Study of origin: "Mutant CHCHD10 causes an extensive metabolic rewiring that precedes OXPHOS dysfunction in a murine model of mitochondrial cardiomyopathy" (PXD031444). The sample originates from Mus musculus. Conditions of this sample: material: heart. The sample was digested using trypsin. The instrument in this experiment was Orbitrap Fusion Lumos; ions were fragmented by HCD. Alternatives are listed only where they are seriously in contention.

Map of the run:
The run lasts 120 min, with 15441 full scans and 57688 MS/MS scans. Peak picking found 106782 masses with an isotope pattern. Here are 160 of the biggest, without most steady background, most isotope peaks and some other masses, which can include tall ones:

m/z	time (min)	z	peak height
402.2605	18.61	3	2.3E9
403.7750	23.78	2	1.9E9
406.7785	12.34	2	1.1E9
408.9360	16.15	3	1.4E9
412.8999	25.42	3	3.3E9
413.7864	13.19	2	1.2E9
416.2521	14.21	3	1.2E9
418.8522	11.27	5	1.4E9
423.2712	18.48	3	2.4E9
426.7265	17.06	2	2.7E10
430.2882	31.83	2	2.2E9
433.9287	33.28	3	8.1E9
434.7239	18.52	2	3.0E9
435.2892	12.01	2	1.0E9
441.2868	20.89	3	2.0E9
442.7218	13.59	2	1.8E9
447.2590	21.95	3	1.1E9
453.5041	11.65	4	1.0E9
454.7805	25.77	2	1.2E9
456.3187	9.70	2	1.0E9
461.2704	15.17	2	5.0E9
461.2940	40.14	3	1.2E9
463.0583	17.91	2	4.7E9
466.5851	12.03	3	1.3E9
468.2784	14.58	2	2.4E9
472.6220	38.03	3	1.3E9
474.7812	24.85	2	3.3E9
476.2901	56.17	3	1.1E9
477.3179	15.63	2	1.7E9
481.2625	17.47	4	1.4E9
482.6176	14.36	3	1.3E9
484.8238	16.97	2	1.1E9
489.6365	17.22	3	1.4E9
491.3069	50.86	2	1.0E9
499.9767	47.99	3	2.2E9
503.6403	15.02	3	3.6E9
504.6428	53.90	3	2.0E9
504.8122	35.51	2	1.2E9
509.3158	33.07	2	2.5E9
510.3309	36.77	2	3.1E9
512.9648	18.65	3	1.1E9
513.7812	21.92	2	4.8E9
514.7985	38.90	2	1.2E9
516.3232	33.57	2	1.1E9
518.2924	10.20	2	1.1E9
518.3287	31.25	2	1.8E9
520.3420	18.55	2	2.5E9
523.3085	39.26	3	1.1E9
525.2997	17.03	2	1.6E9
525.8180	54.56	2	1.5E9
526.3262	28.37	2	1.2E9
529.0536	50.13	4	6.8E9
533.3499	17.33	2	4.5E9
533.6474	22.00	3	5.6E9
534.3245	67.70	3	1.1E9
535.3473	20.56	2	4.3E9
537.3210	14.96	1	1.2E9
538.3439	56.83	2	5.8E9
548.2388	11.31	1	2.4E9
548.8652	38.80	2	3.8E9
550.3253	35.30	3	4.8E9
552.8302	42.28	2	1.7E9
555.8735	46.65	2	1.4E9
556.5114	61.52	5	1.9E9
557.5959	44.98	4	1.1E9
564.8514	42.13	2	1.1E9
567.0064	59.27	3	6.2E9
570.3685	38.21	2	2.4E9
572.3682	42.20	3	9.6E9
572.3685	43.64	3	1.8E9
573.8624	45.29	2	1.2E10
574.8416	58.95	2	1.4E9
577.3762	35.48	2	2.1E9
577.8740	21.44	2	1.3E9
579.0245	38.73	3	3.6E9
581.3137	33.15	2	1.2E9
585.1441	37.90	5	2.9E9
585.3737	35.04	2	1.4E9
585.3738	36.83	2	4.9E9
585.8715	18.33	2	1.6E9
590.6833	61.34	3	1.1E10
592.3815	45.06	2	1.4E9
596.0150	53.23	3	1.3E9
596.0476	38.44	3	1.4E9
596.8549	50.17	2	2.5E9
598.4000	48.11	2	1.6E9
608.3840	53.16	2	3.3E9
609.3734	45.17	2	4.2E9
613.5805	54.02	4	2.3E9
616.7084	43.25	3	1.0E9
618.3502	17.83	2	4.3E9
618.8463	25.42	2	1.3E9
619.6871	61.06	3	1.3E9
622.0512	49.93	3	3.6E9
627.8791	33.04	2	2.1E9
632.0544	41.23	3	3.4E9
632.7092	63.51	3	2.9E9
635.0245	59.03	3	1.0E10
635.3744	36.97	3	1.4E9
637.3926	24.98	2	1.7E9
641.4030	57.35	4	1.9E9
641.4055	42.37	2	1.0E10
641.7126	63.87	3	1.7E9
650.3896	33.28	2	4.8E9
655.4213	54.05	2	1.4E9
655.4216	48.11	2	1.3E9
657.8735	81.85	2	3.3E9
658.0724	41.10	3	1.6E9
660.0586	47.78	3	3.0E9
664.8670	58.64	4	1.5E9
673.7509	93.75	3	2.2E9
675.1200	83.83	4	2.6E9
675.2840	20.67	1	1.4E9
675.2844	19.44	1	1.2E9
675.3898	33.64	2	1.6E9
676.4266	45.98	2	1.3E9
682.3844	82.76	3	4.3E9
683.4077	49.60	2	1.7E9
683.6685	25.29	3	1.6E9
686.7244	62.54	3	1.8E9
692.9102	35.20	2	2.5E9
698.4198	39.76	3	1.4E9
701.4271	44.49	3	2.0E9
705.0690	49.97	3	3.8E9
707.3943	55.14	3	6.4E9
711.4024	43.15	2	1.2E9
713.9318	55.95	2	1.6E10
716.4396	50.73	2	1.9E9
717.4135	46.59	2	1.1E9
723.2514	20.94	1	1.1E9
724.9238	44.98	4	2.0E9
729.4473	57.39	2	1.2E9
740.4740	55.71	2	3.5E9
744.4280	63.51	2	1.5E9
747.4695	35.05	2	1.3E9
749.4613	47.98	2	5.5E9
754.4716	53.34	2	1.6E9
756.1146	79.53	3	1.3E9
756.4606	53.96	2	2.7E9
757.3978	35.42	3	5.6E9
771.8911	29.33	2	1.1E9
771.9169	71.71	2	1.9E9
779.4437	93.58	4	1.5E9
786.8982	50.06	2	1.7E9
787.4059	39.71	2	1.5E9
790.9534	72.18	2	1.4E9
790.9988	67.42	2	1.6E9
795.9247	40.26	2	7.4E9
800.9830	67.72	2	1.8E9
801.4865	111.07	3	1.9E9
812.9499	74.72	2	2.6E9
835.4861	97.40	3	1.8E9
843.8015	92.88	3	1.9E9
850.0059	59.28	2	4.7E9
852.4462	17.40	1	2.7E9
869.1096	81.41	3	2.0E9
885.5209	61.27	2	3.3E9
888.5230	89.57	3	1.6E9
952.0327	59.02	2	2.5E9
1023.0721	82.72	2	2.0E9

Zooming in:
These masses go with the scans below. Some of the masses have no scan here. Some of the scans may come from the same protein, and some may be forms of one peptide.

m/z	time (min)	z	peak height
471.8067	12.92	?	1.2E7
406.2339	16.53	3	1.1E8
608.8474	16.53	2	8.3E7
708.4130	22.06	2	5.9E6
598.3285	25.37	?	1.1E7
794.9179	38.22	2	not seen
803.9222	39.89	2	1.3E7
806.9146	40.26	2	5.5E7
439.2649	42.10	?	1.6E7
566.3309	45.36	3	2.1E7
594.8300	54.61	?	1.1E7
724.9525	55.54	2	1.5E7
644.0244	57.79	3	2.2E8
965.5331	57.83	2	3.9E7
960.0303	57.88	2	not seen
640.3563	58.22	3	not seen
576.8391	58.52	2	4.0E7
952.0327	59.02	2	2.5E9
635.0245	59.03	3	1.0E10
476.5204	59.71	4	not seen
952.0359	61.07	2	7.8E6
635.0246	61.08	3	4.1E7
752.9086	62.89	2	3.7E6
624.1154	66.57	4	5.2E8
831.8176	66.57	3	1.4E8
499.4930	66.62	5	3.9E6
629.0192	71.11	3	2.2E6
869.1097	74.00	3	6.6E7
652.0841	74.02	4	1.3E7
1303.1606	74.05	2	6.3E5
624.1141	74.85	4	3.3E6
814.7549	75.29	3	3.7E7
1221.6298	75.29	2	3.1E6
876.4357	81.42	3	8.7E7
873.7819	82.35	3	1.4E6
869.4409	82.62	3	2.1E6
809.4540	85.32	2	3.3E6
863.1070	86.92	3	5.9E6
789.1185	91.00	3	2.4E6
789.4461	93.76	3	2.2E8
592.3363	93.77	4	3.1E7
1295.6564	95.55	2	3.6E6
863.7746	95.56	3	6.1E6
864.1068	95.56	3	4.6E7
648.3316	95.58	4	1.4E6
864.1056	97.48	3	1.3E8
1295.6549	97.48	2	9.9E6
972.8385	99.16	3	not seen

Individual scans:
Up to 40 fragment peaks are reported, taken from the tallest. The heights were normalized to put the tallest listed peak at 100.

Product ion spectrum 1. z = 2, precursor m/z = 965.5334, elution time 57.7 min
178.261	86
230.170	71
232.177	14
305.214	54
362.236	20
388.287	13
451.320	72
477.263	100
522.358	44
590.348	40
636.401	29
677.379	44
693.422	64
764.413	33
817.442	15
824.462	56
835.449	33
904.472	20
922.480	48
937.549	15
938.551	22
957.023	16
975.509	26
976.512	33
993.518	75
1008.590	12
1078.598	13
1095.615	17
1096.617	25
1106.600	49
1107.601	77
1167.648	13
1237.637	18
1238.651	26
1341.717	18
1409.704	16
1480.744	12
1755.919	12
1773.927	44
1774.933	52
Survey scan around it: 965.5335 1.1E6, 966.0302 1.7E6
Fragment matches: [(451.320, "y(1) +K(+304.21)"), (522.358, "y(2) +A"), (636.401, "y(3) +N"), (693.422, "y(4) +G"), (824.462, "y(5) +M"), (937.549, "y(6) +I"), (1008.590, "y(7) +A"), (1095.615, "y(8) +S"), (362.236, "b(1) +(+304.21)-G"), (477.263, "b(2) +D"), (590.348, "b(3) +L"), (677.379, "b(4) +S"), (764.413, "b(5) +S"), (835.449, "b(6) +A"), (922.480, "b(7) +S"), (993.518, "b(8) +A"), (1106.600, "b(9) +I"), (1237.637, "b(10) +M"), (1078.598, "y(8)-NH3"), (817.442, "b(6)-H2O"), (904.472, "b(7)-H2O"), (975.509, "b(8)-H2O"), (957.023, "precursor-NH3++"), (305.214, "cleaved tag"), (1238.651, "b(10) isotope")]
Peptide call: (+304.21)-GDLSSASAIMGNAK(+304.21), 99%

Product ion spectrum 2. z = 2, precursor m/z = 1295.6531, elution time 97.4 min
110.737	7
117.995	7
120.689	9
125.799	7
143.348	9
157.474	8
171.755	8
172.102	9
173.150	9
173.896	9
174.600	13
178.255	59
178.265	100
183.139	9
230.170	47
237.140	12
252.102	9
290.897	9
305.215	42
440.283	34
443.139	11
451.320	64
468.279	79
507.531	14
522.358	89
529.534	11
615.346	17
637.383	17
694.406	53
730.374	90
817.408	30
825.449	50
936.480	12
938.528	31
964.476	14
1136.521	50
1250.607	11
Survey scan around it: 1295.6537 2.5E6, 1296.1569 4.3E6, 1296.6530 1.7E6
Fragment matches: [(451.320, "y(1) +K(+304.21)"), (522.358, "y(2) +A"), (637.383, "y(3) +N(+0.98)"), (694.406, "y(4) +G"), (825.449, "y(5) +M"), (938.528, "y(6) +I"), (468.279, "b(1) +(+304.21)-Y"), (615.346, "b(2) +F"), (730.374, "b(3) +D"), (817.408, "b(4) +S"), (964.476, "b(5) +F"), (1136.521, "b(7) +GD"), (440.283, "a(1)"), (936.480, "a(5)"), (305.215, "cleaved tag")]
Peptide call: (+304.21)-YFDSFGDLSSASAIMGN(+0.98)AK(+304.21), 99%

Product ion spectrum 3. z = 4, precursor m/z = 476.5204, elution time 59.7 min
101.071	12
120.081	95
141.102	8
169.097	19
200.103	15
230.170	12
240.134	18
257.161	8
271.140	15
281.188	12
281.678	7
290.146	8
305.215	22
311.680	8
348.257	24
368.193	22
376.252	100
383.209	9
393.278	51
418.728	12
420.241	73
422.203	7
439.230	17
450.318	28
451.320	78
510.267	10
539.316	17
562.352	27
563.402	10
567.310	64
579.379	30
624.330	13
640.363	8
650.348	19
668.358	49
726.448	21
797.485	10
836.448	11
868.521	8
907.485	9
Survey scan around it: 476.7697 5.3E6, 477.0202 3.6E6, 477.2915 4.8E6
Fragment matches: [(451.320, "y(1) +K(+304.21)"), (579.379, "y(2) +Q"), (726.448, "y(3) +F"), (797.485, "y(4) +A"), (868.521, "y(5) +A"), (420.241, "b(1) +(+304.21)-D"), (567.310, "b(2) +F"), (668.358, "b(3) +T"), (836.448, "b(5) +PA"), (907.485, "b(6) +A"), (562.352, "y(2)-NH3"), (281.678, "y(2)-NH3++"), (650.348, "b(3)-H2O"), (539.316, "a(2)"), (640.363, "a(3)"), (141.102, "internal PA-CO"), (169.097, "internal PA"), (200.103, "internal AQ"), (240.134, "internal PAA"), (271.140, "internal AAQ"), (368.193, "internal PAAQ"), (439.230, "internal PAAQA"), (510.267, "internal PAAQAA"), (101.071, "imm(Q)"), (120.081, "imm(F)"), (305.215, "cleaved tag")]
Peptide call: (+304.21)-DFTPAAQAAFQK(+304.21), 99%

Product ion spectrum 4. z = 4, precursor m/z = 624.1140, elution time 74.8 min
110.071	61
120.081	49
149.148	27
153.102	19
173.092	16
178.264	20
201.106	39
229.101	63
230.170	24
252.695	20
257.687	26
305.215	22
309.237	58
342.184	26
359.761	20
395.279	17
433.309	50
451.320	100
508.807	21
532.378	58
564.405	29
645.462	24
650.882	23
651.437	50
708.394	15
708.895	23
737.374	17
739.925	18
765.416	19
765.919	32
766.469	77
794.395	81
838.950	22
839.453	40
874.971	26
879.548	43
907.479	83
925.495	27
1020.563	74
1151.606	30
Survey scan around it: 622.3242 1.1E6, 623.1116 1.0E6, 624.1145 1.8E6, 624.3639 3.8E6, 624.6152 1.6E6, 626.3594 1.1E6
Fragment matches: [(451.320, "y(1) +K(+304.21)"), (564.405, "y(2) +L"), (651.437, "y(3) +S"), (766.469, "y(4) +D"), (879.548, "y(5) +L"), (508.807, "y(6)++ +H"), (650.882, "y(9)++ +GLN"), (708.394, "y(10)++ +D"), (765.416, "y(11)++ +N"), (838.950, "y(12)++ +F"), (532.378, "b(2) +K(+304.21)V"), (645.462, "b(3) +I"), (433.309, "y(1)-H2O"), (257.687, "b(2)-H2O++"), (173.092, "internal TA"), (110.071, "imm(H)"), (120.081, "imm(F)"), (305.215, "cleaved tag"), (708.895, "y(10)++ isotope"), (765.919, "y(11)++ isotope"), (839.453, "y(12)++ isotope")]
Peptide call: K(+304.21)VITAFNDGLNHLDSLK(+304.21), 95%

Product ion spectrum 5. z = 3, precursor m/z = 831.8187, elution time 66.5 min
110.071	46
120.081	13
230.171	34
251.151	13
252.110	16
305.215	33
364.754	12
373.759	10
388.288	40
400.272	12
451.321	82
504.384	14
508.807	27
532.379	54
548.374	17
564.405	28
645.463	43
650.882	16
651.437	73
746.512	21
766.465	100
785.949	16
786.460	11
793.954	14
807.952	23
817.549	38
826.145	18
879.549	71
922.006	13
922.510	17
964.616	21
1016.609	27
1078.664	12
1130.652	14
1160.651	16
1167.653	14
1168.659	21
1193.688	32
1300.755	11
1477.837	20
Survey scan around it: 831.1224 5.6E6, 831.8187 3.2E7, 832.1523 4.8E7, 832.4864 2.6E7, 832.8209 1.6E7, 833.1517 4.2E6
The same neutral mass as scan 4, in a different charge state, but 8 min earlier. Shared peaks include that scan's b(3), y(1), y(2), y(3), y(4), y(5), y(6)++ and y(9)++.
Fragment matches: [(451.321, "y(1) +K(+304.21)"), (564.405, "y(2) +L"), (651.437, "y(3) +S"), (766.465, "y(4) +D"), (879.549, "y(5) +L"), (1016.609, "y(6) +H"), (508.807, "y(6)++"), (1130.652, "y(7) +N"), (1300.755, "y(9) +GL"), (650.882, "y(9)++"), (532.379, "b(2) +K(+304.21)V"), (645.463, "b(3) +I"), (746.512, "b(4) +T"), (373.759, "b(4)++"), (817.549, "b(5) +A"), (964.616, "b(6) +F"), (1078.664, "b(7) +N"), (1193.688, "b(8) +D"), (1477.837, "b(11) +GLN"), (807.952, "b(12)++ +H"), (922.006, "b(14)++ +LD"), (364.754, "b(4)-H2O++"), (400.272, "b(5)-H2O++"), (504.384, "a(2)"), (826.145, "precursor-NH3+++"), (251.151, "internal HL"), (252.110, "internal NH"), (110.071, "imm(H)"), (120.081, "imm(F)"), (305.215, "cleaved tag"), (922.510, "b(14)++ isotope")]
Peptide call: K(+304.21)VITAFNDGLNHLDSLK(+304.21), 95%

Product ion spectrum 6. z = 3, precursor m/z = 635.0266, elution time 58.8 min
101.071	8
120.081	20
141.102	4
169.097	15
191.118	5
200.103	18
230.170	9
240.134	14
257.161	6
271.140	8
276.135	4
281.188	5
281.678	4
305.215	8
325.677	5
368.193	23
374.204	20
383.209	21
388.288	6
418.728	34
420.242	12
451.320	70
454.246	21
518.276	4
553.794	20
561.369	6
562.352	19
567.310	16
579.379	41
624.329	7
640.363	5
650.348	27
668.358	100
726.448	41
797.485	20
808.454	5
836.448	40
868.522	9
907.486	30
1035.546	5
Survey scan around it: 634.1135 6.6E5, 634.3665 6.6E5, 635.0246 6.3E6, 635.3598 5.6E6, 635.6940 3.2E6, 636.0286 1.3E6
Same neutral mass as scan 3, at another charge. The peaks in common include scan 3's b(3), b(5), b(6), y(1), y(2), y(3), y(4) and y(5).
Fragment matches: [(451.320, "y(1) +K(+304.21)"), (579.379, "y(2) +Q"), (726.448, "y(3) +F"), (797.485, "y(4) +A"), (868.522, "y(5) +A"), (420.242, "b(1) +(+304.21)-D"), (567.310, "b(2) +F"), (668.358, "b(3) +T"), (836.448, "b(5) +PA"), (907.486, "b(6) +A"), (1035.546, "b(7) +Q"), (561.369, "y(2)-H2O"), (562.352, "y(2)-NH3"), (281.678, "y(2)-NH3++"), (650.348, "b(3)-H2O"), (640.363, "a(3)"), (808.454, "a(5)"), (141.102, "internal PA-CO"), (169.097, "internal PA"), (200.103, "internal AQ"), (240.134, "internal PAA"), (271.140, "internal AAQ"), (276.135, "internal FQ"), (368.193, "internal PAAQ"), (101.071, "imm(Q)"), (120.081, "imm(F)"), (305.215, "cleaved tag")]
Peptide call: (+304.21)-DFTPAAQAAFQK(+304.21), 99%

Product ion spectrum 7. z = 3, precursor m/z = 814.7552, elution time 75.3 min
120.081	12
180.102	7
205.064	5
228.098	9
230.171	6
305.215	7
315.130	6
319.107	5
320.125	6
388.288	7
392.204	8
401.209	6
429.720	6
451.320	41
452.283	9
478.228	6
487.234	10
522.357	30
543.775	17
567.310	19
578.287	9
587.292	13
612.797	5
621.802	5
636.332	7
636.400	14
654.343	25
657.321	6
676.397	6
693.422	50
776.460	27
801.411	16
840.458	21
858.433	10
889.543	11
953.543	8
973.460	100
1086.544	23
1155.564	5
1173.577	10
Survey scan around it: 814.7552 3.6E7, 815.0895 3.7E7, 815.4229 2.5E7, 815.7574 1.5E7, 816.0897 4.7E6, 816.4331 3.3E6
Compared with scan 1, the neutral mass is about 512.19 Da heavier. Recurring here: scan 1's y(1), y(2), y(3) and y(4).
Fragment matches: [(451.320, "y(1) +K(+304.21)"), (522.357, "y(2) +A"), (636.400, "y(3) +N"), (693.422, "y(4) +G"), (840.458, "y(5) +M(+15.99)"), (953.543, "y(6) +I"), (452.283, "b(1) +(+304.21)-F"), (567.310, "b(2) +D"), (654.343, "b(3) +S"), (801.411, "b(4) +F"), (858.433, "b(5) +G"), (973.460, "b(6) +D"), (1086.544, "b(7) +L"), (1173.577, "b(8) +S"), (676.397, "y(4)-NH3"), (776.460, "y(5)-CH4SO"), (889.543, "y(6)-CH4SO"), (636.332, "b(3)-H2O"), (1155.564, "b(8)-H2O"), (205.064, "internal M(+15.99)G"), (319.107, "internal M(+15.99)GN"), (320.125, "internal FGD"), (120.081, "imm(F)"), (305.215, "cleaved tag")]
Peptide call: (+304.21)-FDSFGDLSSASAIM(+15.99)GNAK(+304.21), 99%

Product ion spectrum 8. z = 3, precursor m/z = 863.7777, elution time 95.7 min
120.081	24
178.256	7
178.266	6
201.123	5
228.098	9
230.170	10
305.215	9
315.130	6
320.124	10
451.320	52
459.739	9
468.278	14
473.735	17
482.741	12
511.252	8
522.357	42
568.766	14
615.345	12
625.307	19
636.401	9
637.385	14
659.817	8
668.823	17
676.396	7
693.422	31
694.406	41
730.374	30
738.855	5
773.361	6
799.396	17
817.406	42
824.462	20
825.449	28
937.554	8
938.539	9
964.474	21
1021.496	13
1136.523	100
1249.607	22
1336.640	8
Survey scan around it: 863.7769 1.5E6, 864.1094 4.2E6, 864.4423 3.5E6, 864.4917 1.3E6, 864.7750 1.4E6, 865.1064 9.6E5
Compared with scan 2, this peptide measures about 0.98 Da lighter. The peaks in common include that scan's b(1), b(2), b(3), b(4), b(5), b(7), y(1) and y(2). Moved by the same mass: that scan's y(3) to 636.401, y(4) to 693.422, y(5) to 824.462, y(6) to 937.554.
Fragment matches: [(451.320, "y(1) +K(+304.21)"), (522.357, "y(2) +A"), (636.401, "y(3) +N"), (693.422, "y(4) +G"), (824.462, "y(5) +M"), (937.554, "y(6) +I"), (468.278, "b(1) +(+304.21)-Y"), (615.345, "b(2) +F"), (730.374, "b(3) +D"), (817.406, "b(4) +S"), (964.474, "b(5) +F"), (1021.496, "b(6) +G"), (1136.523, "b(7) +D"), (1249.607, "b(8) +L"), (1336.640, "b(9) +S"), (676.396, "y(4)-NH3"), (799.396, "b(4)-H2O"), (201.123, "internal LS"), (320.124, "internal FGD"), (120.081, "imm(F)"), (305.215, "cleaved tag")]
Peptide call: (+304.21)-YFDSFGDLSSASAIMGNAK(+304.21), 99%

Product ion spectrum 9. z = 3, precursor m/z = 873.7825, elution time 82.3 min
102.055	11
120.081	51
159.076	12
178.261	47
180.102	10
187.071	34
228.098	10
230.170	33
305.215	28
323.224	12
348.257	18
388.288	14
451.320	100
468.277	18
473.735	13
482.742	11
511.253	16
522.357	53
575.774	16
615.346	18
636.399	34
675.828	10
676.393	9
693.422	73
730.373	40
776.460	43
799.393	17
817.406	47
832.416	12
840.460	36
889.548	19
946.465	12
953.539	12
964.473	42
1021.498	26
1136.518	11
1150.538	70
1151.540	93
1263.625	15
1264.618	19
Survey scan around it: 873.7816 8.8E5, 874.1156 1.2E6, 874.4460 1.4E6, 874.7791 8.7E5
Fragment matches: -
Peptide call: unidentified

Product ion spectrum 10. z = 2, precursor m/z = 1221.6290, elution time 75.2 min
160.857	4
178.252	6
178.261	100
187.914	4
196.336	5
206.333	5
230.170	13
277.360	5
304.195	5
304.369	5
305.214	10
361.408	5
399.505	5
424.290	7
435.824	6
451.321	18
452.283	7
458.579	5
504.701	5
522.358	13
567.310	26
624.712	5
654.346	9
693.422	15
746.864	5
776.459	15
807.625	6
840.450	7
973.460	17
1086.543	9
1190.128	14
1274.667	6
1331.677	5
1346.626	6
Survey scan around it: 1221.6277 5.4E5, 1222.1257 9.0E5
The same neutral mass as scan 7, in a different charge state and at about the same time. The peaks in common include scan 7's b(2), b(3), b(6), b(7), y(1), y(2), y(4) and y(5).
Fragment matches: [(451.321, "y(1) +K(+304.21)"), (522.358, "y(2) +A"), (693.422, "y(4) +GN"), (840.450, "y(5) +M(+15.99)"), (452.283, "b(1) +(+304.21)-F"), (567.310, "b(2) +D"), (654.346, "b(3) +S"), (973.460, "b(6) +FGD"), (1086.543, "b(7) +L"), (776.459, "y(5)-CH4SO"), (424.290, "a(1)"), (305.214, "cleaved tag")]
Peptide call: (+304.21)-FDSFGDLSSASAIM(+15.99)GNAK(+304.21), 99%

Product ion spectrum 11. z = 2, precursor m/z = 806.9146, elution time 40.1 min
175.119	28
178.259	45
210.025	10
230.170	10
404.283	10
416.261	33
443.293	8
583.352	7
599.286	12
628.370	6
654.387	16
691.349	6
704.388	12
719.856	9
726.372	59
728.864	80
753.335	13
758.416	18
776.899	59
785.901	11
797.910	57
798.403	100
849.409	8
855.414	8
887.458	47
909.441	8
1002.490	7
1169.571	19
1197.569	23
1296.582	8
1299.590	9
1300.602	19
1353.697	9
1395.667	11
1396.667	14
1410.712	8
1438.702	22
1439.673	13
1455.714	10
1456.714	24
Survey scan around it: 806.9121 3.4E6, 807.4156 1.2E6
Fragment matches: [(175.119, "y(1) +R"), (416.261, "y(4) +ALG"), (758.416, "y(8)"), (887.458, "y(9) +E"), (404.283, "b(1) +(+304.21)-V"), (726.372, "b(4) +NAD(+21.98)"), (855.414, "b(5) +E"), (1197.569, "b(9)"), (1438.702, "b(12) +ALG"), (1169.571, "a(9)"), (1410.712, "a(12)"), (797.910, "precursor-H2O++"), (798.403, "precursor-NH3++")]
Peptide call: (+304.21)-VNADEVGGEALGR and a sodium ion in place of a proton (+21.982 Da), position not fixed by the fragments, 40%

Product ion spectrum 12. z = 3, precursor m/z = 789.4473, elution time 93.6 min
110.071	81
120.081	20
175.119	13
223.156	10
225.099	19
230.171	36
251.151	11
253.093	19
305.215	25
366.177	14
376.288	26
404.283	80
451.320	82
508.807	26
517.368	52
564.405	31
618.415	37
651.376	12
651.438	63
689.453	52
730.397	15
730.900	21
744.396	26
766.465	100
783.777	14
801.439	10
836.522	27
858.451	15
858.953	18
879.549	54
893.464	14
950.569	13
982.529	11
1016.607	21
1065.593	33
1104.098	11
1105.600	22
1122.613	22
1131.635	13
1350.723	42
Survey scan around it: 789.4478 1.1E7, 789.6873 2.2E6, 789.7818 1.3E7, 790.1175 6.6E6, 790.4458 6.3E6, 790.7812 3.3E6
Relative to scan 4, the neutral mass is about 127.11 Da lighter. The peaks in common include that scan's y(1), y(2), y(3), y(4), y(5) and y(6)++.
Fragment matches: [(451.320, "y(1) +K(+304.21)"), (564.405, "y(2) +L"), (651.438, "y(3) +S"), (766.465, "y(4) +D"), (879.549, "y(5) +L"), (1016.607, "y(6) +H"), (508.807, "y(6)++"), (1131.635, "y(7) +N(+0.98)"), (651.376, "y(9)++ +GL"), (404.283, "b(1) +(+304.21)-V"), (517.368, "b(2) +I"), (618.415, "b(3) +T"), (689.453, "b(4) +A"), (836.522, "b(5) +F"), (950.569, "b(6) +N"), (1065.593, "b(7) +D"), (1122.613, "b(8) +G"), (1350.723, "b(10) +LN(+0.98)"), (744.396, "b(11)++ +H"), (858.451, "b(13)++ +LD"), (376.288, "a(1)"), (783.777, "precursor-NH3+++"), (223.156, "internal HL-CO"), (225.099, "internal N(+0.98)H-CO"), (251.151, "internal HL"), (253.093, "internal N(+0.98)H"), (366.177, "internal LN(+0.98)H"), (110.071, "imm(H)"), (120.081, "imm(F)"), (305.215, "cleaved tag"), (858.953, "b(13)++ isotope")]
Peptide call: (+304.21)-VITAFNDGLN(+0.98)HLDSLK(+304.21), 99%

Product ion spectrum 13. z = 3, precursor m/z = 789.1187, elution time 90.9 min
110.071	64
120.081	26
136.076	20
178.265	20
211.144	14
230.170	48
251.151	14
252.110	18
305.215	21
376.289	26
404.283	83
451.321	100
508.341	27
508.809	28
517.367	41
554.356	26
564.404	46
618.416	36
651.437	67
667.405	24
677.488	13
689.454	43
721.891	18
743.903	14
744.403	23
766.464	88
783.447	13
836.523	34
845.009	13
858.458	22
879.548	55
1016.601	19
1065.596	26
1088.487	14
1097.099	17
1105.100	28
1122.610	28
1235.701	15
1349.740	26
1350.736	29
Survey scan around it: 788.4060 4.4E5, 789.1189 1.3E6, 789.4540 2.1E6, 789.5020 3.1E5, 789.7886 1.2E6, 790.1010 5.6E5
Against scan 12, this peptide measures about 0.99 Da lighter. The peaks in common include scan 12's b(8), y(1), y(2), y(3), y(4), y(5), y(6) and y(6)++. Shifted by that mass, divided by the ion's charge: that scan's b(10) to 1349.740, b(11)++ to 743.903.
Fragment matches: [(451.321, "y(1) +K(+304.21)"), (564.404, "y(2) +L"), (651.437, "y(3) +S"), (766.464, "y(4) +D"), (879.548, "y(5) +L"), (1016.601, "y(6) +H"), (508.809, "y(6)++"), (404.283, "b(1) +(+304.21)-V"), (517.367, "b(2) +I"), (618.416, "b(3) +T"), (689.454, "b(4) +A"), (836.523, "b(5) +F"), (1065.596, "b(7) +ND"), (1122.610, "b(8) +G"), (1235.701, "b(9) +L"), (1349.740, "b(10) +N"), (743.903, "b(11)++ +H"), (376.289, "a(1)"), (783.447, "precursor-NH3+++"), (251.151, "internal HL"), (252.110, "internal NH"), (110.071, "imm(H)"), (120.081, "imm(F)"), (305.215, "cleaved tag"), (744.403, "b(11)++ isotope"), (1350.736, "b(10) isotope")]
Peptide call: (+304.21)-VITAFNDGLNHLDSLK(+304.21), 99%

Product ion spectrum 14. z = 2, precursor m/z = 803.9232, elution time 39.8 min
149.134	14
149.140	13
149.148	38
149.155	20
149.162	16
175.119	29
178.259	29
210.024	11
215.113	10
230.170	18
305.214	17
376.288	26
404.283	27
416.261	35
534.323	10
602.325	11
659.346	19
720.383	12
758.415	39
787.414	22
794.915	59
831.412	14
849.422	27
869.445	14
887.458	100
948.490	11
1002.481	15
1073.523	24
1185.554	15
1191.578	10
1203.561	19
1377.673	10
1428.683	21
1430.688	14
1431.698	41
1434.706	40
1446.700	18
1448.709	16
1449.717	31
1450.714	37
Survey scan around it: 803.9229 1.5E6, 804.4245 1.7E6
Fragment matches: [(175.119, "y(1) +R"), (416.261, "y(4) +ALG"), (602.325, "y(6) +GE"), (659.346, "y(7) +G"), (758.415, "y(8) +V"), (887.458, "y(9) +E"), (1002.481, "y(10) +D"), (1203.561, "y(12) +NS"), (404.283, "b(1) +(+304.21)-V"), (720.383, "b(4) +NSD"), (849.422, "b(5) +E"), (948.490, "b(6) +V"), (1191.578, "b(9) +GGE"), (215.113, "y(2)-NH3"), (869.445, "y(9)-H2O"), (1185.554, "y(12)-H2O"), (831.412, "b(5)-H2O"), (376.288, "a(1)"), (794.915, "precursor-H2O++"), (305.214, "cleaved tag")]
Peptide call: (+304.21)-VNSDEVGGEALGR, 99%

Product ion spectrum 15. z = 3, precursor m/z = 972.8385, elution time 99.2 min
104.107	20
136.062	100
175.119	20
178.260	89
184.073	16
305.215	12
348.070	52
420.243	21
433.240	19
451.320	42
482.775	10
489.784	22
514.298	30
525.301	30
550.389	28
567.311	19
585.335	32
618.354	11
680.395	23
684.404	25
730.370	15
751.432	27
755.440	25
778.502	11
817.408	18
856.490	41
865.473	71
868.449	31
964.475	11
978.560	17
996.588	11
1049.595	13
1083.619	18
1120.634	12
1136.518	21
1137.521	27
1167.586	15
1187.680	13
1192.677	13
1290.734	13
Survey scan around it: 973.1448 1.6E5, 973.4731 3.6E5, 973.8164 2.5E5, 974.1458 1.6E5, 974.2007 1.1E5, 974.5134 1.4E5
Fragment matches: [(451.320, "y(1) +K(+304.21)"), (550.389, "y(2) +V"), (778.502, "y(3) +K(+100.02)"), (730.370, "b(3) +(+304.21)-YFD"), (817.408, "b(4) +S"), (964.475, "b(5) +F"), (1136.518, "b(7) +GD"), (305.215, "cleaved tag"), (1137.521, "b(7) isotope")]
Peptide call: (+304.21)-YFDSFGDLSSASAIMGNAK(+100.02)VK(+304.21), 40%

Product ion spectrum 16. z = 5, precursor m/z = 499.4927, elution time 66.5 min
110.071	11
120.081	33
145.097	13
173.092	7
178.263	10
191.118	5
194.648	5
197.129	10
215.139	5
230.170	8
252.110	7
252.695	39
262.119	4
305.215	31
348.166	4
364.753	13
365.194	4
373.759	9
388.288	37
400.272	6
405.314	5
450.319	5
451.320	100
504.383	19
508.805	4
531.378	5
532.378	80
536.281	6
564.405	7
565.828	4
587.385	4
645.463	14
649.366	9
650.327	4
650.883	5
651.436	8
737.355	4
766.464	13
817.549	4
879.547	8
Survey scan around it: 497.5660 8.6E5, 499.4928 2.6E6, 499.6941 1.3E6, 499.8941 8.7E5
The same neutral mass as scan 4, at another charge, but 8 min earlier. Shared peaks include scan 4's b(3), y(1), y(2), y(3), y(4), y(5), y(6)++ and y(9)++.
Fragment matches: [(451.320, "y(1) +K(+304.21)"), (564.405, "y(2) +L"), (651.436, "y(3) +S"), (766.464, "y(4) +D"), (879.547, "y(5) +L"), (508.805, "y(6)++ +H"), (565.828, "y(7)++ +N"), (650.883, "y(9)++ +GL"), (532.378, "b(2) +K(+304.21)V"), (645.463, "b(3) +I"), (373.759, "b(4)++ +T"), (817.549, "b(5) +A"), (364.753, "b(4)-H2O++"), (400.272, "b(5)-H2O++"), (405.314, "a(1)"), (504.383, "a(2)"), (145.097, "internal TA-CO"), (173.092, "internal TA"), (197.129, "internal IT-H2O"), (215.139, "internal IT"), (252.110, "internal NH"), (262.119, "internal FN"), (365.194, "internal LNH"), (110.071, "imm(H)"), (120.081, "imm(F)"), (305.215, "cleaved tag")]
Peptide call: K(+304.21)VITAFNDGLNHLDSLK(+304.21), 98%

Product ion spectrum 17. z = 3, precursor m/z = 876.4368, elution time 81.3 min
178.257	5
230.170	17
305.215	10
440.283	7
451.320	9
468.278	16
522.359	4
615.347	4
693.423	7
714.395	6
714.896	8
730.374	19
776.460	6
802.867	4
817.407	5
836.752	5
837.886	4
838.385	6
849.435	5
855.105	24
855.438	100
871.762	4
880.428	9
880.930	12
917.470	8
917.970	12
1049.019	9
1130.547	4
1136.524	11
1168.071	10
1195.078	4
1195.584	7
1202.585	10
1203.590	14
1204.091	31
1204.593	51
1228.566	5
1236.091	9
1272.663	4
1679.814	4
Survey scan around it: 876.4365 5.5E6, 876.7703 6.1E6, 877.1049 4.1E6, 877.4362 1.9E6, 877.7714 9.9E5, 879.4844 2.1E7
Fragment matches: [(451.320, "y(1) +K(+304.21)"), (522.359, "y(2) +A"), (693.423, "y(4) +GN"), (468.278, "b(1) +(+304.21)-Y"), (615.347, "b(2) +F"), (730.374, "b(3) +D"), (817.407, "b(4) +S"), (776.460, "y(5)-CH4SO"), (440.283, "a(1)"), (855.105, "precursor-CH4SO+++"), (305.215, "cleaved tag")]
Peptide call: (+304.21)-YFDSFGDLSSASAIM(+15.99)GNAK(+304.21) and a sodium ion in place of a proton (+21.982 Da), position not fixed by the fragments, 40%

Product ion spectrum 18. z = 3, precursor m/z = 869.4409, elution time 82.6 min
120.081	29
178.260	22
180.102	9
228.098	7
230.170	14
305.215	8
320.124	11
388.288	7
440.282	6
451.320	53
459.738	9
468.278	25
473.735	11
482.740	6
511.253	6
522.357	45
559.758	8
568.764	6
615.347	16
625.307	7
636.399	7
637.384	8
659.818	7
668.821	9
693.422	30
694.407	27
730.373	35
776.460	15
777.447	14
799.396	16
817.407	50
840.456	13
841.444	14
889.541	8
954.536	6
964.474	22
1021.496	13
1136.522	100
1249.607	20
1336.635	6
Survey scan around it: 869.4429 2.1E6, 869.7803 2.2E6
Relative to scan 2, the neutral mass is about 16.01 Da heavier. Shared peaks include scan 2's b(3), b(4), b(5), b(7), y(1), y(2), y(3) and y(4). Moved by the same mass: that scan's y(5) to 841.444.
Fragment matches: [(451.320, "y(1) +K(+304.21)"), (522.357, "y(2) +A"), (637.384, "y(3) +N(+0.98)"), (694.407, "y(4) +G"), (841.444, "y(5) +M(+15.99)"), (468.278, "b(1) +(+304.21)-Y"), (615.347, "b(2) +F"), (730.373, "b(3) +D"), (817.407, "b(4) +S"), (964.474, "b(5) +F"), (1021.496, "b(6) +G"), (1136.522, "b(7) +D"), (1249.607, "b(8) +L"), (1336.635, "b(9) +S"), (777.447, "y(5)-CH4SO"), (799.396, "b(4)-H2O"), (440.282, "a(1)"), (320.124, "internal FGD"), (120.081, "imm(F)"), (305.215, "cleaved tag")]
Peptide call: (+304.21)-YFDSFGDLSSASAIM(+15.99)GN(+0.98)AK(+304.21), 80%; else (+304.21)-YFDSFGDLSSASAIM(+15.99)GNAK(+304.21) via the M+1 peak, 15%

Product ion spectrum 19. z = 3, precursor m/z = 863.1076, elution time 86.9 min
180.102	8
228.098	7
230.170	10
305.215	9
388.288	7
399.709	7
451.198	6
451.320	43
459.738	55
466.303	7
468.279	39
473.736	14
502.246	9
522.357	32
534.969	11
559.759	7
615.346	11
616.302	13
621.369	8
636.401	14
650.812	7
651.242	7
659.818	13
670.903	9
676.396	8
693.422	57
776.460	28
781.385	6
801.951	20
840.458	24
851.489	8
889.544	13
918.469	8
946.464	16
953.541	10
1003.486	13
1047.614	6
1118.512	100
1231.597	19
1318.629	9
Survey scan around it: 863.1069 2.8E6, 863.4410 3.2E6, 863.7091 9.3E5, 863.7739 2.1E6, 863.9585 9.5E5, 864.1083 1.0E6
Compared with scan 8, this peptide measures about 2.01 Da lighter. The peaks in common include that scan's b(1), b(2), y(1), y(2), y(3) and y(4).
Fragment matches: [(451.320, "y(1) +K(+304.21)"), (522.357, "y(2) +A"), (636.401, "y(3) +N"), (693.422, "y(4) +G"), (840.458, "y(5) +M(+15.99)"), (953.541, "y(6) +I"), (468.279, "b(1) +(+304.21)-Y"), (615.346, "b(2) +F"), (946.464, "b(5) +D(-18.01)SF"), (1003.486, "b(6) +G"), (1118.512, "b(7) +D"), (1231.597, "b(8) +L"), (1318.629, "b(9) +S"), (676.396, "y(4)-NH3"), (776.460, "y(5)-CH4SO"), (889.544, "y(6)-CH4SO"), (1047.614, "y(8)-CH4SO"), (781.385, "b(4)-H2O"), (918.469, "a(5)"), (305.215, "cleaved tag")]
Peptide call: (+304.21)-YFD(-18.01)SFGDLSSASAIM(+15.99)GNAK(+304.21), 60%; else (+304.21)-YFDS(-18.01)FGDLSSASAIM(+15.99)GNAK(+304.21), 30%

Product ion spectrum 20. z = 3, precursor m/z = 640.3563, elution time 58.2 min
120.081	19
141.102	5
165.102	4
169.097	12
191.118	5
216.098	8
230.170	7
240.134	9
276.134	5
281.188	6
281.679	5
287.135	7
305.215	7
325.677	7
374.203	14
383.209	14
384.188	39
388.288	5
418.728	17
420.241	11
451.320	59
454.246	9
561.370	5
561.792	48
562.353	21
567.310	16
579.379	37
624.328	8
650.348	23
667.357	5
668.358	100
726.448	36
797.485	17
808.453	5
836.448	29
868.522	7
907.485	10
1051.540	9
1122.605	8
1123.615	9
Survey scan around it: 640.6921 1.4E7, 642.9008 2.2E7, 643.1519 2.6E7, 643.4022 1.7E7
Fragment matches: -
Peptide call: none found

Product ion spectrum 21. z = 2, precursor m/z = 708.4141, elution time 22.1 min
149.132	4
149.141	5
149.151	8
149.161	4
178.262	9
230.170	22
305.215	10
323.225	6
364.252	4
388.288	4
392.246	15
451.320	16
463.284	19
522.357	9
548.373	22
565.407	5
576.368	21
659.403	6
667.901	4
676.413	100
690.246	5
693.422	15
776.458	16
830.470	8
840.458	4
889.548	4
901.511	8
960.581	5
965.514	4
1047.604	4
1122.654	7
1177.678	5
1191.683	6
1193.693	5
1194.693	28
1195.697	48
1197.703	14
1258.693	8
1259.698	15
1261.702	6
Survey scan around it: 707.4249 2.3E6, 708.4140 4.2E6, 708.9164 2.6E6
Compared with scan 10, this peptide measures about 1026.43 Da lighter. Recurring here: that scan's y(1), y(2), y(4) and y(5).
Fragment matches: [(451.320, "y(1) +K(+304.21)"), (522.357, "y(2) +A"), (693.422, "y(4) +GN"), (840.458, "y(5) +M(+15.99)"), (392.246, "b(1) +(+304.21)-S"), (463.284, "b(2) +A"), (576.368, "b(3) +I"), (965.514, "b(7)"), (776.458, "y(5)-CH4SO"), (889.548, "y(6)-CH4SO"), (960.581, "y(7)-CH4SO"), (659.403, "b(4)-CH4SO"), (830.470, "b(6)-CH4SO"), (901.511, "b(7)-CH4SO"), (364.252, "a(1)"), (548.373, "a(3)"), (676.413, "precursor-CH4SO++"), (305.215, "cleaved tag")]
Peptide call: (+304.21)-SAIM(+15.99)GNAK(+304.21), 99%

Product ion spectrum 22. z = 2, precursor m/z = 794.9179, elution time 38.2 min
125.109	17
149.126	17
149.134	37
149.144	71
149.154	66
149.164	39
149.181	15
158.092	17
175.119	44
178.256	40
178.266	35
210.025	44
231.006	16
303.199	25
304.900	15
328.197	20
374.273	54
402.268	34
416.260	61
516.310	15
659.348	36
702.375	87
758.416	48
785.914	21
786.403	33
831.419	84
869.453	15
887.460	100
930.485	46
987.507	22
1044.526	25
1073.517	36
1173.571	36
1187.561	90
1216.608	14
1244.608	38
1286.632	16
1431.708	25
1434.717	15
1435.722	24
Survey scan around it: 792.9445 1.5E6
Relative to scan 14, the neutral mass is about 18.01 Da lighter. The peaks in common include scan 14's y(1), y(4), y(7), y(8) and y(9). Shifted by that mass: that scan's b(4) to 702.375, b(5) to 831.419, b(6) to 930.485, b(9) to 1173.571.
Fragment matches: [(175.119, "y(1) +R"), (416.260, "y(4) +ALG"), (659.348, "y(7) +GGE"), (758.416, "y(8) +V"), (887.460, "y(9) +E"), (702.375, "b(4)"), (831.419, "b(5) +E"), (930.485, "b(6) +V"), (987.507, "b(7) +G"), (1044.526, "b(8) +G"), (1173.571, "b(9) +E"), (1244.608, "b(10) +A"), (158.092, "y(1)-NH3"), (328.197, "y(3)-NH3"), (869.453, "y(9)-H2O"), (1216.608, "a(10)"), (785.914, "precursor-H2O++"), (786.403, "precursor-NH3++")]
Peptide call: (+304.21)-VNSD(-18.01)EVGGEALGR, 60%; else (+304.21)-VNS(-18.01)DEVGGEALGR, 30%

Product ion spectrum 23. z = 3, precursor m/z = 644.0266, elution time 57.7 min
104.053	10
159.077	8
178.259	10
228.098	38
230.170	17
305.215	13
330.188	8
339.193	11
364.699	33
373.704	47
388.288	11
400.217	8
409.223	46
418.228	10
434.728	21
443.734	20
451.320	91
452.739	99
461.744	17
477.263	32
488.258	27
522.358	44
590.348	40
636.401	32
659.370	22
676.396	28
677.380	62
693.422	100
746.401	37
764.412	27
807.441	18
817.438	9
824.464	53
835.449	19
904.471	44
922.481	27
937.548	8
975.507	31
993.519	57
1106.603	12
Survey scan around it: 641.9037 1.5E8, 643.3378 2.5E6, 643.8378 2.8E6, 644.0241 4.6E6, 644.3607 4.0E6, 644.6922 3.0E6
The same neutral mass as scan 1, in a different charge state and at about the same time. Shared peaks include that scan's b(8), b(9), y(1), y(2), y(3), y(4), y(5) and y(6).
Fragment matches: [(451.320, "y(1) +K(+304.21)"), (522.358, "y(2) +A"), (636.401, "y(3) +N"), (693.422, "y(4) +G"), (824.464, "y(5) +M"), (937.548, "y(6) +I"), (477.263, "b(2) +(+304.21)-GD"), (590.348, "b(3) +L"), (677.380, "b(4) +S"), (764.412, "b(5) +S"), (835.449, "b(6) +A"), (922.481, "b(7) +S"), (993.519, "b(8) +A"), (1106.603, "b(9) +I"), (676.396, "y(4)-NH3"), (807.441, "y(5)-NH3"), (659.370, "b(4)-H2O"), (746.401, "b(5)-H2O"), (817.438, "b(6)-H2O"), (904.471, "b(7)-H2O"), (975.507, "b(8)-H2O"), (159.077, "internal SA"), (104.053, "imm(M)"), (305.215, "cleaved tag")]
Peptide call: (+304.21)-GDLSSASAIMGNAK(+304.21), 99%

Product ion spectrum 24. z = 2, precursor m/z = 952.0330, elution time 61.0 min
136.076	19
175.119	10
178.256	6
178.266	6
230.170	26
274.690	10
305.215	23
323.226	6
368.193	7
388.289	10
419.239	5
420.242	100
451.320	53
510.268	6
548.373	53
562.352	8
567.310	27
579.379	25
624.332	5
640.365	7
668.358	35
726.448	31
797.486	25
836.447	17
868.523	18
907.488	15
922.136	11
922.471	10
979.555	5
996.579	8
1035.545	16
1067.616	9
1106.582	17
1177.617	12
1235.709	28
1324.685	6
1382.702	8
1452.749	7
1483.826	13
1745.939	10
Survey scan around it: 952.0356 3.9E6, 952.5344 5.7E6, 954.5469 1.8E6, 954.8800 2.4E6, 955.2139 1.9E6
The same neutral mass as scan 3, at another charge. The peaks in common include scan 3's b(3), b(5), b(6), y(1), y(2), y(3), y(4) and y(5).
Fragment matches: [(451.320, "y(1) +K(+304.21)"), (579.379, "y(2) +Q"), (726.448, "y(3) +F"), (797.486, "y(4) +A"), (868.523, "y(5) +A"), (996.579, "y(6) +Q"), (1067.616, "y(7) +A"), (1235.709, "y(9) +PA"), (1483.826, "y(11) +FT"), (420.242, "b(1) +(+304.21)-D"), (567.310, "b(2) +F"), (668.358, "b(3) +T"), (836.447, "b(5) +PA"), (907.488, "b(6) +A"), (1035.545, "b(7) +Q"), (1106.582, "b(8) +A"), (1177.617, "b(9) +A"), (1324.685, "b(10) +F"), (1452.749, "b(11) +Q"), (562.352, "y(2)-NH3"), (979.555, "y(6)-NH3"), (640.365, "a(3)"), (368.193, "internal PAAQ"), (510.268, "internal PAAQAA"), (305.215, "cleaved tag")]
Peptide call: (+304.21)-DFTPAAQAAFQK(+304.21), 99%

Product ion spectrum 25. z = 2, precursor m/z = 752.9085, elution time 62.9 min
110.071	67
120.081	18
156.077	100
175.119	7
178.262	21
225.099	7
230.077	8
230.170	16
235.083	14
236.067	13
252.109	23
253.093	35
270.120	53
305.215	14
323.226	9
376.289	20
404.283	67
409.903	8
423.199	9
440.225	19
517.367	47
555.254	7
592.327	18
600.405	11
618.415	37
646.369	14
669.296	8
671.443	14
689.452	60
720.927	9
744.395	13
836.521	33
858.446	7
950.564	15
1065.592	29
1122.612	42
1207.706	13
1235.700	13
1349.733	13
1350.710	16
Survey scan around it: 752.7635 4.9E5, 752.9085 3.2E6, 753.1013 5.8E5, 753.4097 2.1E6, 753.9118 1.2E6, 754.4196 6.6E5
Against scan 13, the neutral mass is about 860.53 Da lighter. The peaks in common include that scan's b(2), b(3), b(4), b(5), b(7), b(8), b(9) and b(10).
Fragment matches: [(156.077, "y(1) +H"), (270.120, "y(2) +N"), (440.225, "y(4) +GL"), (555.254, "y(5) +D"), (669.296, "y(6) +N"), (404.283, "b(1) +(+304.21)-V"), (517.367, "b(2) +I"), (618.415, "b(3) +T"), (689.452, "b(4) +A"), (836.521, "b(5) +F"), (950.564, "b(6) +N"), (1065.592, "b(7) +D"), (1122.612, "b(8) +G"), (1235.700, "b(9) +L"), (1349.733, "b(10) +N"), (252.109, "y(2)-H2O"), (253.093, "y(2)-NH3"), (423.199, "y(4)-NH3"), (600.405, "b(3)-H2O"), (671.443, "b(4)-H2O"), (376.289, "a(1)"), (1207.706, "a(9)"), (744.395, "precursor-NH3++"), (230.077, "internal ND"), (110.071, "imm(H)"), (120.081, "imm(F)"), (305.215, "cleaved tag")]
Peptide call: (+304.21)-VITAFNDGLNH, 99%

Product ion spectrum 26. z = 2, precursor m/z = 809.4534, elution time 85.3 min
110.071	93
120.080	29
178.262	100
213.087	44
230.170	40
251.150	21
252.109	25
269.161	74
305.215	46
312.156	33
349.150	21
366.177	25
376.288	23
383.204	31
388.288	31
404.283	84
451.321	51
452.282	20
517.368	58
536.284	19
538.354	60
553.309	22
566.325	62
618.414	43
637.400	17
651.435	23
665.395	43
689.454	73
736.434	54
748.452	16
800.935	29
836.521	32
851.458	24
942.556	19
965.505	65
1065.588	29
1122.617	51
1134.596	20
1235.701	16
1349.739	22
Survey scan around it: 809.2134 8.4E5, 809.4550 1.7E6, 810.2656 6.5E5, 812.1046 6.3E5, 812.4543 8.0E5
Against scan 25, the neutral mass is about 113.09 Da heavier. Shared peaks include scan 25's b(2), b(3), b(4), b(5), b(7), b(8), b(9) and b(10). Moved by the same mass: scan 25's y(1) to 269.161 (y(2) here), y(2) to 383.204 (y(3) here), y(4) to 553.309 (y(5) here).
Fragment matches: [(269.161, "y(2) +HL"), (383.204, "y(3) +N"), (553.309, "y(5) +GL"), (404.283, "b(1) +(+304.21)-V"), (517.368, "b(2) +I"), (618.414, "b(3) +T"), (689.454, "b(4) +A"), (836.521, "b(5) +F"), (1065.588, "b(7) +ND"), (1122.617, "b(8) +G"), (1235.701, "b(9) +L"), (1349.739, "b(10) +N"), (251.150, "y(2)-H2O"), (366.177, "y(3)-NH3"), (536.284, "y(5)-NH3"), (376.288, "a(1)"), (800.935, "precursor-NH3++"), (252.109, "internal NH"), (110.071, "imm(H)"), (120.080, "imm(F)"), (305.215, "cleaved tag")]
Peptide call: (+304.21)-VITAFNDGLNHL, 99%

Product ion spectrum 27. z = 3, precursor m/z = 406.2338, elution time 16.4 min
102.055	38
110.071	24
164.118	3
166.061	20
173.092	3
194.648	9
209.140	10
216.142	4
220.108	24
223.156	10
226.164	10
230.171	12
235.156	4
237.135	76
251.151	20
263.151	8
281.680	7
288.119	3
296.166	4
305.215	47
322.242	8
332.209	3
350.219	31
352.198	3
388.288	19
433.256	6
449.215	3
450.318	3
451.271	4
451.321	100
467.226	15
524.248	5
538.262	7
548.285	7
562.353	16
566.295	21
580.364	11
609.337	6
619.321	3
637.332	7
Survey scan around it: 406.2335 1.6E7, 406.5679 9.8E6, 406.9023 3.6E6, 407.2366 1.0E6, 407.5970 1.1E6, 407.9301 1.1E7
Fragment matches: [(451.321, "y(1) +K(+304.21)"), (226.164, "y(1)++"), (580.364, "y(2) +E"), (237.135, "b(2) +VH"), (350.219, "b(3) +L"), (451.271, "b(4) +T"), (566.295, "b(5) +D"), (637.332, "b(6) +A"), (562.353, "y(2)-H2O"), (281.680, "y(2)-H2O++"), (332.209, "b(3)-H2O"), (433.256, "b(4)-H2O"), (548.285, "b(5)-H2O"), (619.321, "b(6)-H2O"), (209.140, "a(2)"), (609.337, "a(6)"), (223.156, "internal HL-CO"), (251.151, "internal HL"), (288.119, "internal TDA"), (352.198, "internal HLT"), (467.226, "internal HLTD"), (102.055, "imm(E)"), (110.071, "imm(H)"), (305.215, "cleaved tag")]
Peptide call: VHLTDAEK(+304.21), 99%

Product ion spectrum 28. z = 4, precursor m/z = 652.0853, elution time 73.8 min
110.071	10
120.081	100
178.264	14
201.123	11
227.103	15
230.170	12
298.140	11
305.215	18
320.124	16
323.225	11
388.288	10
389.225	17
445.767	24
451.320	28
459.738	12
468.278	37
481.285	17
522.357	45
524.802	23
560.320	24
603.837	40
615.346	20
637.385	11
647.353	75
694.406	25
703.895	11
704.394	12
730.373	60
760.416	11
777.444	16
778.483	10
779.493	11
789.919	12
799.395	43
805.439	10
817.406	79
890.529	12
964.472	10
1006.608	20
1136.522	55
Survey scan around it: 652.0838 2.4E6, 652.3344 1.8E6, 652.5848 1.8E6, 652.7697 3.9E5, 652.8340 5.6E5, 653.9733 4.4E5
Relative to scan 8, this peptide measures about 16.00 Da heavier. Shared peaks include that scan's b(1), b(2), b(3), b(4), b(5), b(7), y(1) and y(2).
Fragment matches: [(451.320, "y(1) +K(+304.21)"), (522.357, "y(2) +A"), (468.278, "b(1) +(+304.21)-Y"), (615.346, "b(2) +F"), (730.373, "b(3) +D"), (817.406, "b(4) +S"), (964.472, "b(5) +F"), (1136.522, "b(7) +GD"), (799.395, "b(4)-H2O"), (201.123, "internal LS"), (320.124, "internal FGD"), (120.081, "imm(F)"), (305.215, "cleaved tag")]
Peptide call: (+304.21)-YFDSFGDLSSASAIM(+15.99)GNAK(+304.21), 90%

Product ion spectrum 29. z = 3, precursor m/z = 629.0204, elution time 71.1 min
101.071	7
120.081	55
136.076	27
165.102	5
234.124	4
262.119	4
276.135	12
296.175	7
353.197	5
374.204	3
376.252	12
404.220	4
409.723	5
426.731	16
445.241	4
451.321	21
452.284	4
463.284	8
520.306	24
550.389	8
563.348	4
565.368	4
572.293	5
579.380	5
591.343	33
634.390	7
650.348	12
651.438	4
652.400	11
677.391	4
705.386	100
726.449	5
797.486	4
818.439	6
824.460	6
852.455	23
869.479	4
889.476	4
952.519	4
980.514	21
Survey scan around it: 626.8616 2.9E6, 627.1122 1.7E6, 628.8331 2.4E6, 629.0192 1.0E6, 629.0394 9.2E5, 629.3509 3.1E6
Fragment matches: [(451.321, "y(1) +K(+304.21)"), (579.380, "y(2) +Q"), (726.449, "y(3) +F"), (797.486, "y(4) +A"), (650.348, "b(3) +(+304.21)-D(-18.01)FT"), (818.439, "b(5) +PA"), (889.476, "b(6) +A"), (101.071, "imm(Q)"), (120.081, "imm(F)")]
Peptide call: (+304.21)-D(-18.01)FTPAAQAAFQK(+304.21), 45%; else (+304.21)-DFT(-18.01)PAAQAAFQK(+304.21), 30%

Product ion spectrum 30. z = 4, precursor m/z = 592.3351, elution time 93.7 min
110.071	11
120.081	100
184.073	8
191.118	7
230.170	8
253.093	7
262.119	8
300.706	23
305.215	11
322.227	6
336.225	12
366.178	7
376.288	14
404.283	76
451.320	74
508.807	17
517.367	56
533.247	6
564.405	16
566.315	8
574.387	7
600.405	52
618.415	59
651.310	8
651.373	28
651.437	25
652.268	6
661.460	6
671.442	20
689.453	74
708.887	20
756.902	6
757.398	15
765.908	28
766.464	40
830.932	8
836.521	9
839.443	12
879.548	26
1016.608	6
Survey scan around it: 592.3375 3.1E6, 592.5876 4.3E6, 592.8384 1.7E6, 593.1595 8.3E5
Same neutral mass as scan 12, at another charge and at about the same time. Recurring here: that scan's y(1), y(2), y(3), y(4), y(5), y(6), y(6)++ and y(9)++.
Fragment matches: [(451.320, "y(1) +K(+304.21)"), (564.405, "y(2) +L"), (651.437, "y(3) +S"), (766.464, "y(4) +D"), (879.548, "y(5) +L"), (1016.608, "y(6) +H"), (508.807, "y(6)++"), (566.315, "y(7)++ +N(+0.98)"), (651.373, "y(9)++ +GL"), (708.887, "y(10)++ +D"), (765.908, "y(11)++ +N"), (839.443, "y(12)++ +F"), (404.283, "b(1) +(+304.21)-V"), (517.367, "b(2) +I"), (618.415, "b(3) +T"), (689.453, "b(4) +A"), (836.521, "b(5) +F"), (756.902, "y(11)-H2O++"), (757.398, "y(11)-NH3++"), (830.932, "y(12)-NH3++"), (600.405, "b(3)-H2O"), (671.442, "b(4)-H2O"), (376.288, "a(1)"), (661.460, "a(4)"), (253.093, "internal N(+0.98)H"), (262.119, "internal FN"), (366.178, "internal LN(+0.98)H"), (110.071, "imm(H)"), (120.081, "imm(F)"), (305.215, "cleaved tag")]
Peptide call: (+304.21)-VITAFNDGLN(+0.98)HLDSLK(+304.21), 98%

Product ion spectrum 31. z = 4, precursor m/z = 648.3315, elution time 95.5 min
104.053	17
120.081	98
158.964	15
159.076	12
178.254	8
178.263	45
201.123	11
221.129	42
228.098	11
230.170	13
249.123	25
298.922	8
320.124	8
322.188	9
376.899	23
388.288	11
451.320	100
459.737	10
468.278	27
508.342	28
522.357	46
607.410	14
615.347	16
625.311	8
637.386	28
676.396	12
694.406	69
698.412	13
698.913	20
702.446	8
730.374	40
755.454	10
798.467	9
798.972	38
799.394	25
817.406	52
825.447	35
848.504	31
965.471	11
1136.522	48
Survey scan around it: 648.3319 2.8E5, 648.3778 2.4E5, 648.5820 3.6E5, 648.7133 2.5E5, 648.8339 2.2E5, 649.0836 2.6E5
The same neutral mass as scan 2, at another charge, but 2 min earlier. Shared peaks include that scan's b(3), b(4), b(7), y(1), y(2), y(3), y(4) and y(5).
Fragment matches: [(451.320, "y(1) +K(+304.21)"), (522.357, "y(2) +A"), (637.386, "y(3) +N(+0.98)"), (694.406, "y(4) +G"), (825.447, "y(5) +M"), (468.278, "b(1) +(+304.21)-Y"), (615.347, "b(2) +F"), (730.374, "b(3) +D"), (817.406, "b(4) +S"), (1136.522, "b(7) +FGD"), (676.396, "y(4)-H2O"), (799.394, "b(4)-H2O"), (159.076, "internal SA"), (201.123, "internal LS"), (320.124, "internal FGD"), (104.053, "imm(M)"), (120.081, "imm(F)")]
Peptide call: (+304.21)-YFDSFGDLSSASAIMGN(+0.98)AK(+304.21), 99%

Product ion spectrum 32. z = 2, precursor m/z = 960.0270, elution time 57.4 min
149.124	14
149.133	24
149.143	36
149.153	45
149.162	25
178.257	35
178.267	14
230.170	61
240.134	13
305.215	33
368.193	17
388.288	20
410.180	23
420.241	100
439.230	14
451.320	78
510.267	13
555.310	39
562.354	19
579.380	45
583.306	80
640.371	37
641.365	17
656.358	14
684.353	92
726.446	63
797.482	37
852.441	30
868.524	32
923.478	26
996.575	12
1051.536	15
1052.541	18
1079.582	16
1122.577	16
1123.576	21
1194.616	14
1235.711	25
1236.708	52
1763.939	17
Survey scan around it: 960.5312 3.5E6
Fragment matches: -
Peptide call: no reliable match

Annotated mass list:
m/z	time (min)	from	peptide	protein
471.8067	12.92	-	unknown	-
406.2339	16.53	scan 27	VHLTDAEK(+304.21)	Hbb-b1 (or a close relative)
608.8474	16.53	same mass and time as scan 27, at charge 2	VHLTDAEK(+304.21)	Hbb-b1 (or a close relative)
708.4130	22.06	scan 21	(+304.21)-SAIM(+15.99)GNAK(+304.21)	Hbb-b1 (or a close relative)
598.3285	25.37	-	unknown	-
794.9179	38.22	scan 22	(+304.21)-VNSD(-18.01)EVGGEALGR (site uncertain)	Hbb-b1 (or a close relative)
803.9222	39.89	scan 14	(+304.21)-VNSDEVGGEALGR	Hbb-b1 (or a close relative)
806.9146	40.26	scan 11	(+304.21)-VNADEVGGEALGR and a sodium ion in place of a proton (+21.982 Da), position not fixed by the fragments (only a guess)	a variant or close relative of Hbb-b1, if the peptide is right
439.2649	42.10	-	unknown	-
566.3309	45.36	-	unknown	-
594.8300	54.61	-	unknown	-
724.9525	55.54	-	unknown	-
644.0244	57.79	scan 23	(+304.21)-GDLSSASAIMGNAK(+304.21)	Hbb-b1 (or a close relative)
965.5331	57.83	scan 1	(+304.21)-GDLSSASAIMGNAK(+304.21)	Hbb-b1 (or a close relative)
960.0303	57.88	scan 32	unknown	-
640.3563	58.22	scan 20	unknown	-
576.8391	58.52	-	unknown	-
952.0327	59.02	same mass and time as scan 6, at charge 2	(+304.21)-DFTPAAQAAFQK(+304.21)	Hbb-b1 (or a close relative)
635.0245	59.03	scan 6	(+304.21)-DFTPAAQAAFQK(+304.21)	Hbb-b1 (or a close relative)
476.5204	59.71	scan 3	(+304.21)-DFTPAAQAAFQK(+304.21)	Hbb-b1 (or a close relative)
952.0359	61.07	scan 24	(+304.21)-DFTPAAQAAFQK(+304.21)	Hbb-b1 (or a close relative)
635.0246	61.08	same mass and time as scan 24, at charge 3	(+304.21)-DFTPAAQAAFQK(+304.21)	Hbb-b1 (or a close relative)
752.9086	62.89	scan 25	(+304.21)-VITAFNDGLNH	Hbb-b1 (or a close relative)
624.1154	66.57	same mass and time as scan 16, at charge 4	K(+304.21)VITAFNDGLNHLDSLK(+304.21)	Hbb-b1 (or a close relative)
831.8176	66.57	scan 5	K(+304.21)VITAFNDGLNHLDSLK(+304.21)	Hbb-b1 (or a close relative)
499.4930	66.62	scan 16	K(+304.21)VITAFNDGLNHLDSLK(+304.21)	Hbb-b1 (or a close relative)
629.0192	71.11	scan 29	(+304.21)-D(-18.01)FTPAAQAAFQK(+304.21) (only a guess)	Hbb-b1 (or a close relative), if the peptide is right
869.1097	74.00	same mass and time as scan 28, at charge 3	(+304.21)-YFDSFGDLSSASAIM(+15.99)GNAK(+304.21)	Hbb-b1 (or a close relative)
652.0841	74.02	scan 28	(+304.21)-YFDSFGDLSSASAIM(+15.99)GNAK(+304.21)	Hbb-b1 (or a close relative)
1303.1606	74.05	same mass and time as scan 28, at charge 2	(+304.21)-YFDSFGDLSSASAIM(+15.99)GNAK(+304.21)	Hbb-b1 (or a close relative)
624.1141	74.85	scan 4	K(+304.21)VITAFNDGLNHLDSLK(+304.21)	Hbb-b1 (or a close relative)
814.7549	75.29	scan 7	(+304.21)-FDSFGDLSSASAIM(+15.99)GNAK(+304.21)	Hbb-b1 (or a close relative)
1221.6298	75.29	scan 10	(+304.21)-FDSFGDLSSASAIM(+15.99)GNAK(+304.21)	Hbb-b1 (or a close relative)
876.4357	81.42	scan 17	(+304.21)-YFDSFGDLSSASAIM(+15.99)GNAK(+304.21) with a sodium ion in place of a proton (+21.982 Da); the site is not settled (only a guess)	Hbb-b1 (or a close relative), if the peptide is right
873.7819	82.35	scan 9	unknown	-
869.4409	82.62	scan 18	(+304.21)-YFDSFGDLSSASAIM(+15.99)GN(+0.98)AK(+304.21) (uncertain)	Hbb-b1 (or a close relative)
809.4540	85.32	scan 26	(+304.21)-VITAFNDGLNHL	Hbb-b1 (or a close relative)
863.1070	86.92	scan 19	(+304.21)-YFD(-18.01)SFGDLSSASAIM(+15.99)GNAK(+304.21) (site uncertain)	Hbb-b1 (or a close relative)
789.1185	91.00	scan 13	(+304.21)-VITAFNDGLNHLDSLK(+304.21)	Hbb-b1 (or a close relative)
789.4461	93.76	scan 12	(+304.21)-VITAFNDGLN(+0.98)HLDSLK(+304.21)	Hbb-b1 (or a close relative)
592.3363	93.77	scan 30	(+304.21)-VITAFNDGLN(+0.98)HLDSLK(+304.21)	Hbb-b1 (or a close relative)
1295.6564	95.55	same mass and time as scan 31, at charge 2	(+304.21)-YFDSFGDLSSASAIMGN(+0.98)AK(+304.21)	Hbb-b1 (or a close relative)
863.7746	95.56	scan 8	(+304.21)-YFDSFGDLSSASAIMGNAK(+304.21)	Hbb-b1 (or a close relative)
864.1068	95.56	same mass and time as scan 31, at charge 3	(+304.21)-YFDSFGDLSSASAIMGN(+0.98)AK(+304.21)	Hbb-b1 (or a close relative)
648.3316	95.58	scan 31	(+304.21)-YFDSFGDLSSASAIMGN(+0.98)AK(+304.21)	Hbb-b1 (or a close relative)
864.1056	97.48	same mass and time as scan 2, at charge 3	(+304.21)-YFDSFGDLSSASAIMGN(+0.98)AK(+304.21)	Hbb-b1 (or a close relative)
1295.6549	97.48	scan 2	(+304.21)-YFDSFGDLSSASAIMGN(+0.98)AK(+304.21)	Hbb-b1 (or a close relative)
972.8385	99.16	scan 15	(+304.21)-YFDSFGDLSSASAIMGNAK(+100.02)VK(+304.21) (only a guess)	Hbb-b1 (or a close relative), if the peptide is right

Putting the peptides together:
- Scans 1, 2, 3, 4, 5, 6, 7, 8, 10, 12, 13, 14, 16, 18, 19, 21, 22, 23, 24, 25, 26, 27, 28, 30 and 31: 11 peptides of Hemoglobin subunit beta-1 (Hbb-b1, P02088). These scans cover residues 2-9, 19-31, 42-60, 67-83 and 122-133 of its 147 residues. 2 of the peptides could also come from a close relative. Scans 11, 15, 17 and 29 may belong here too.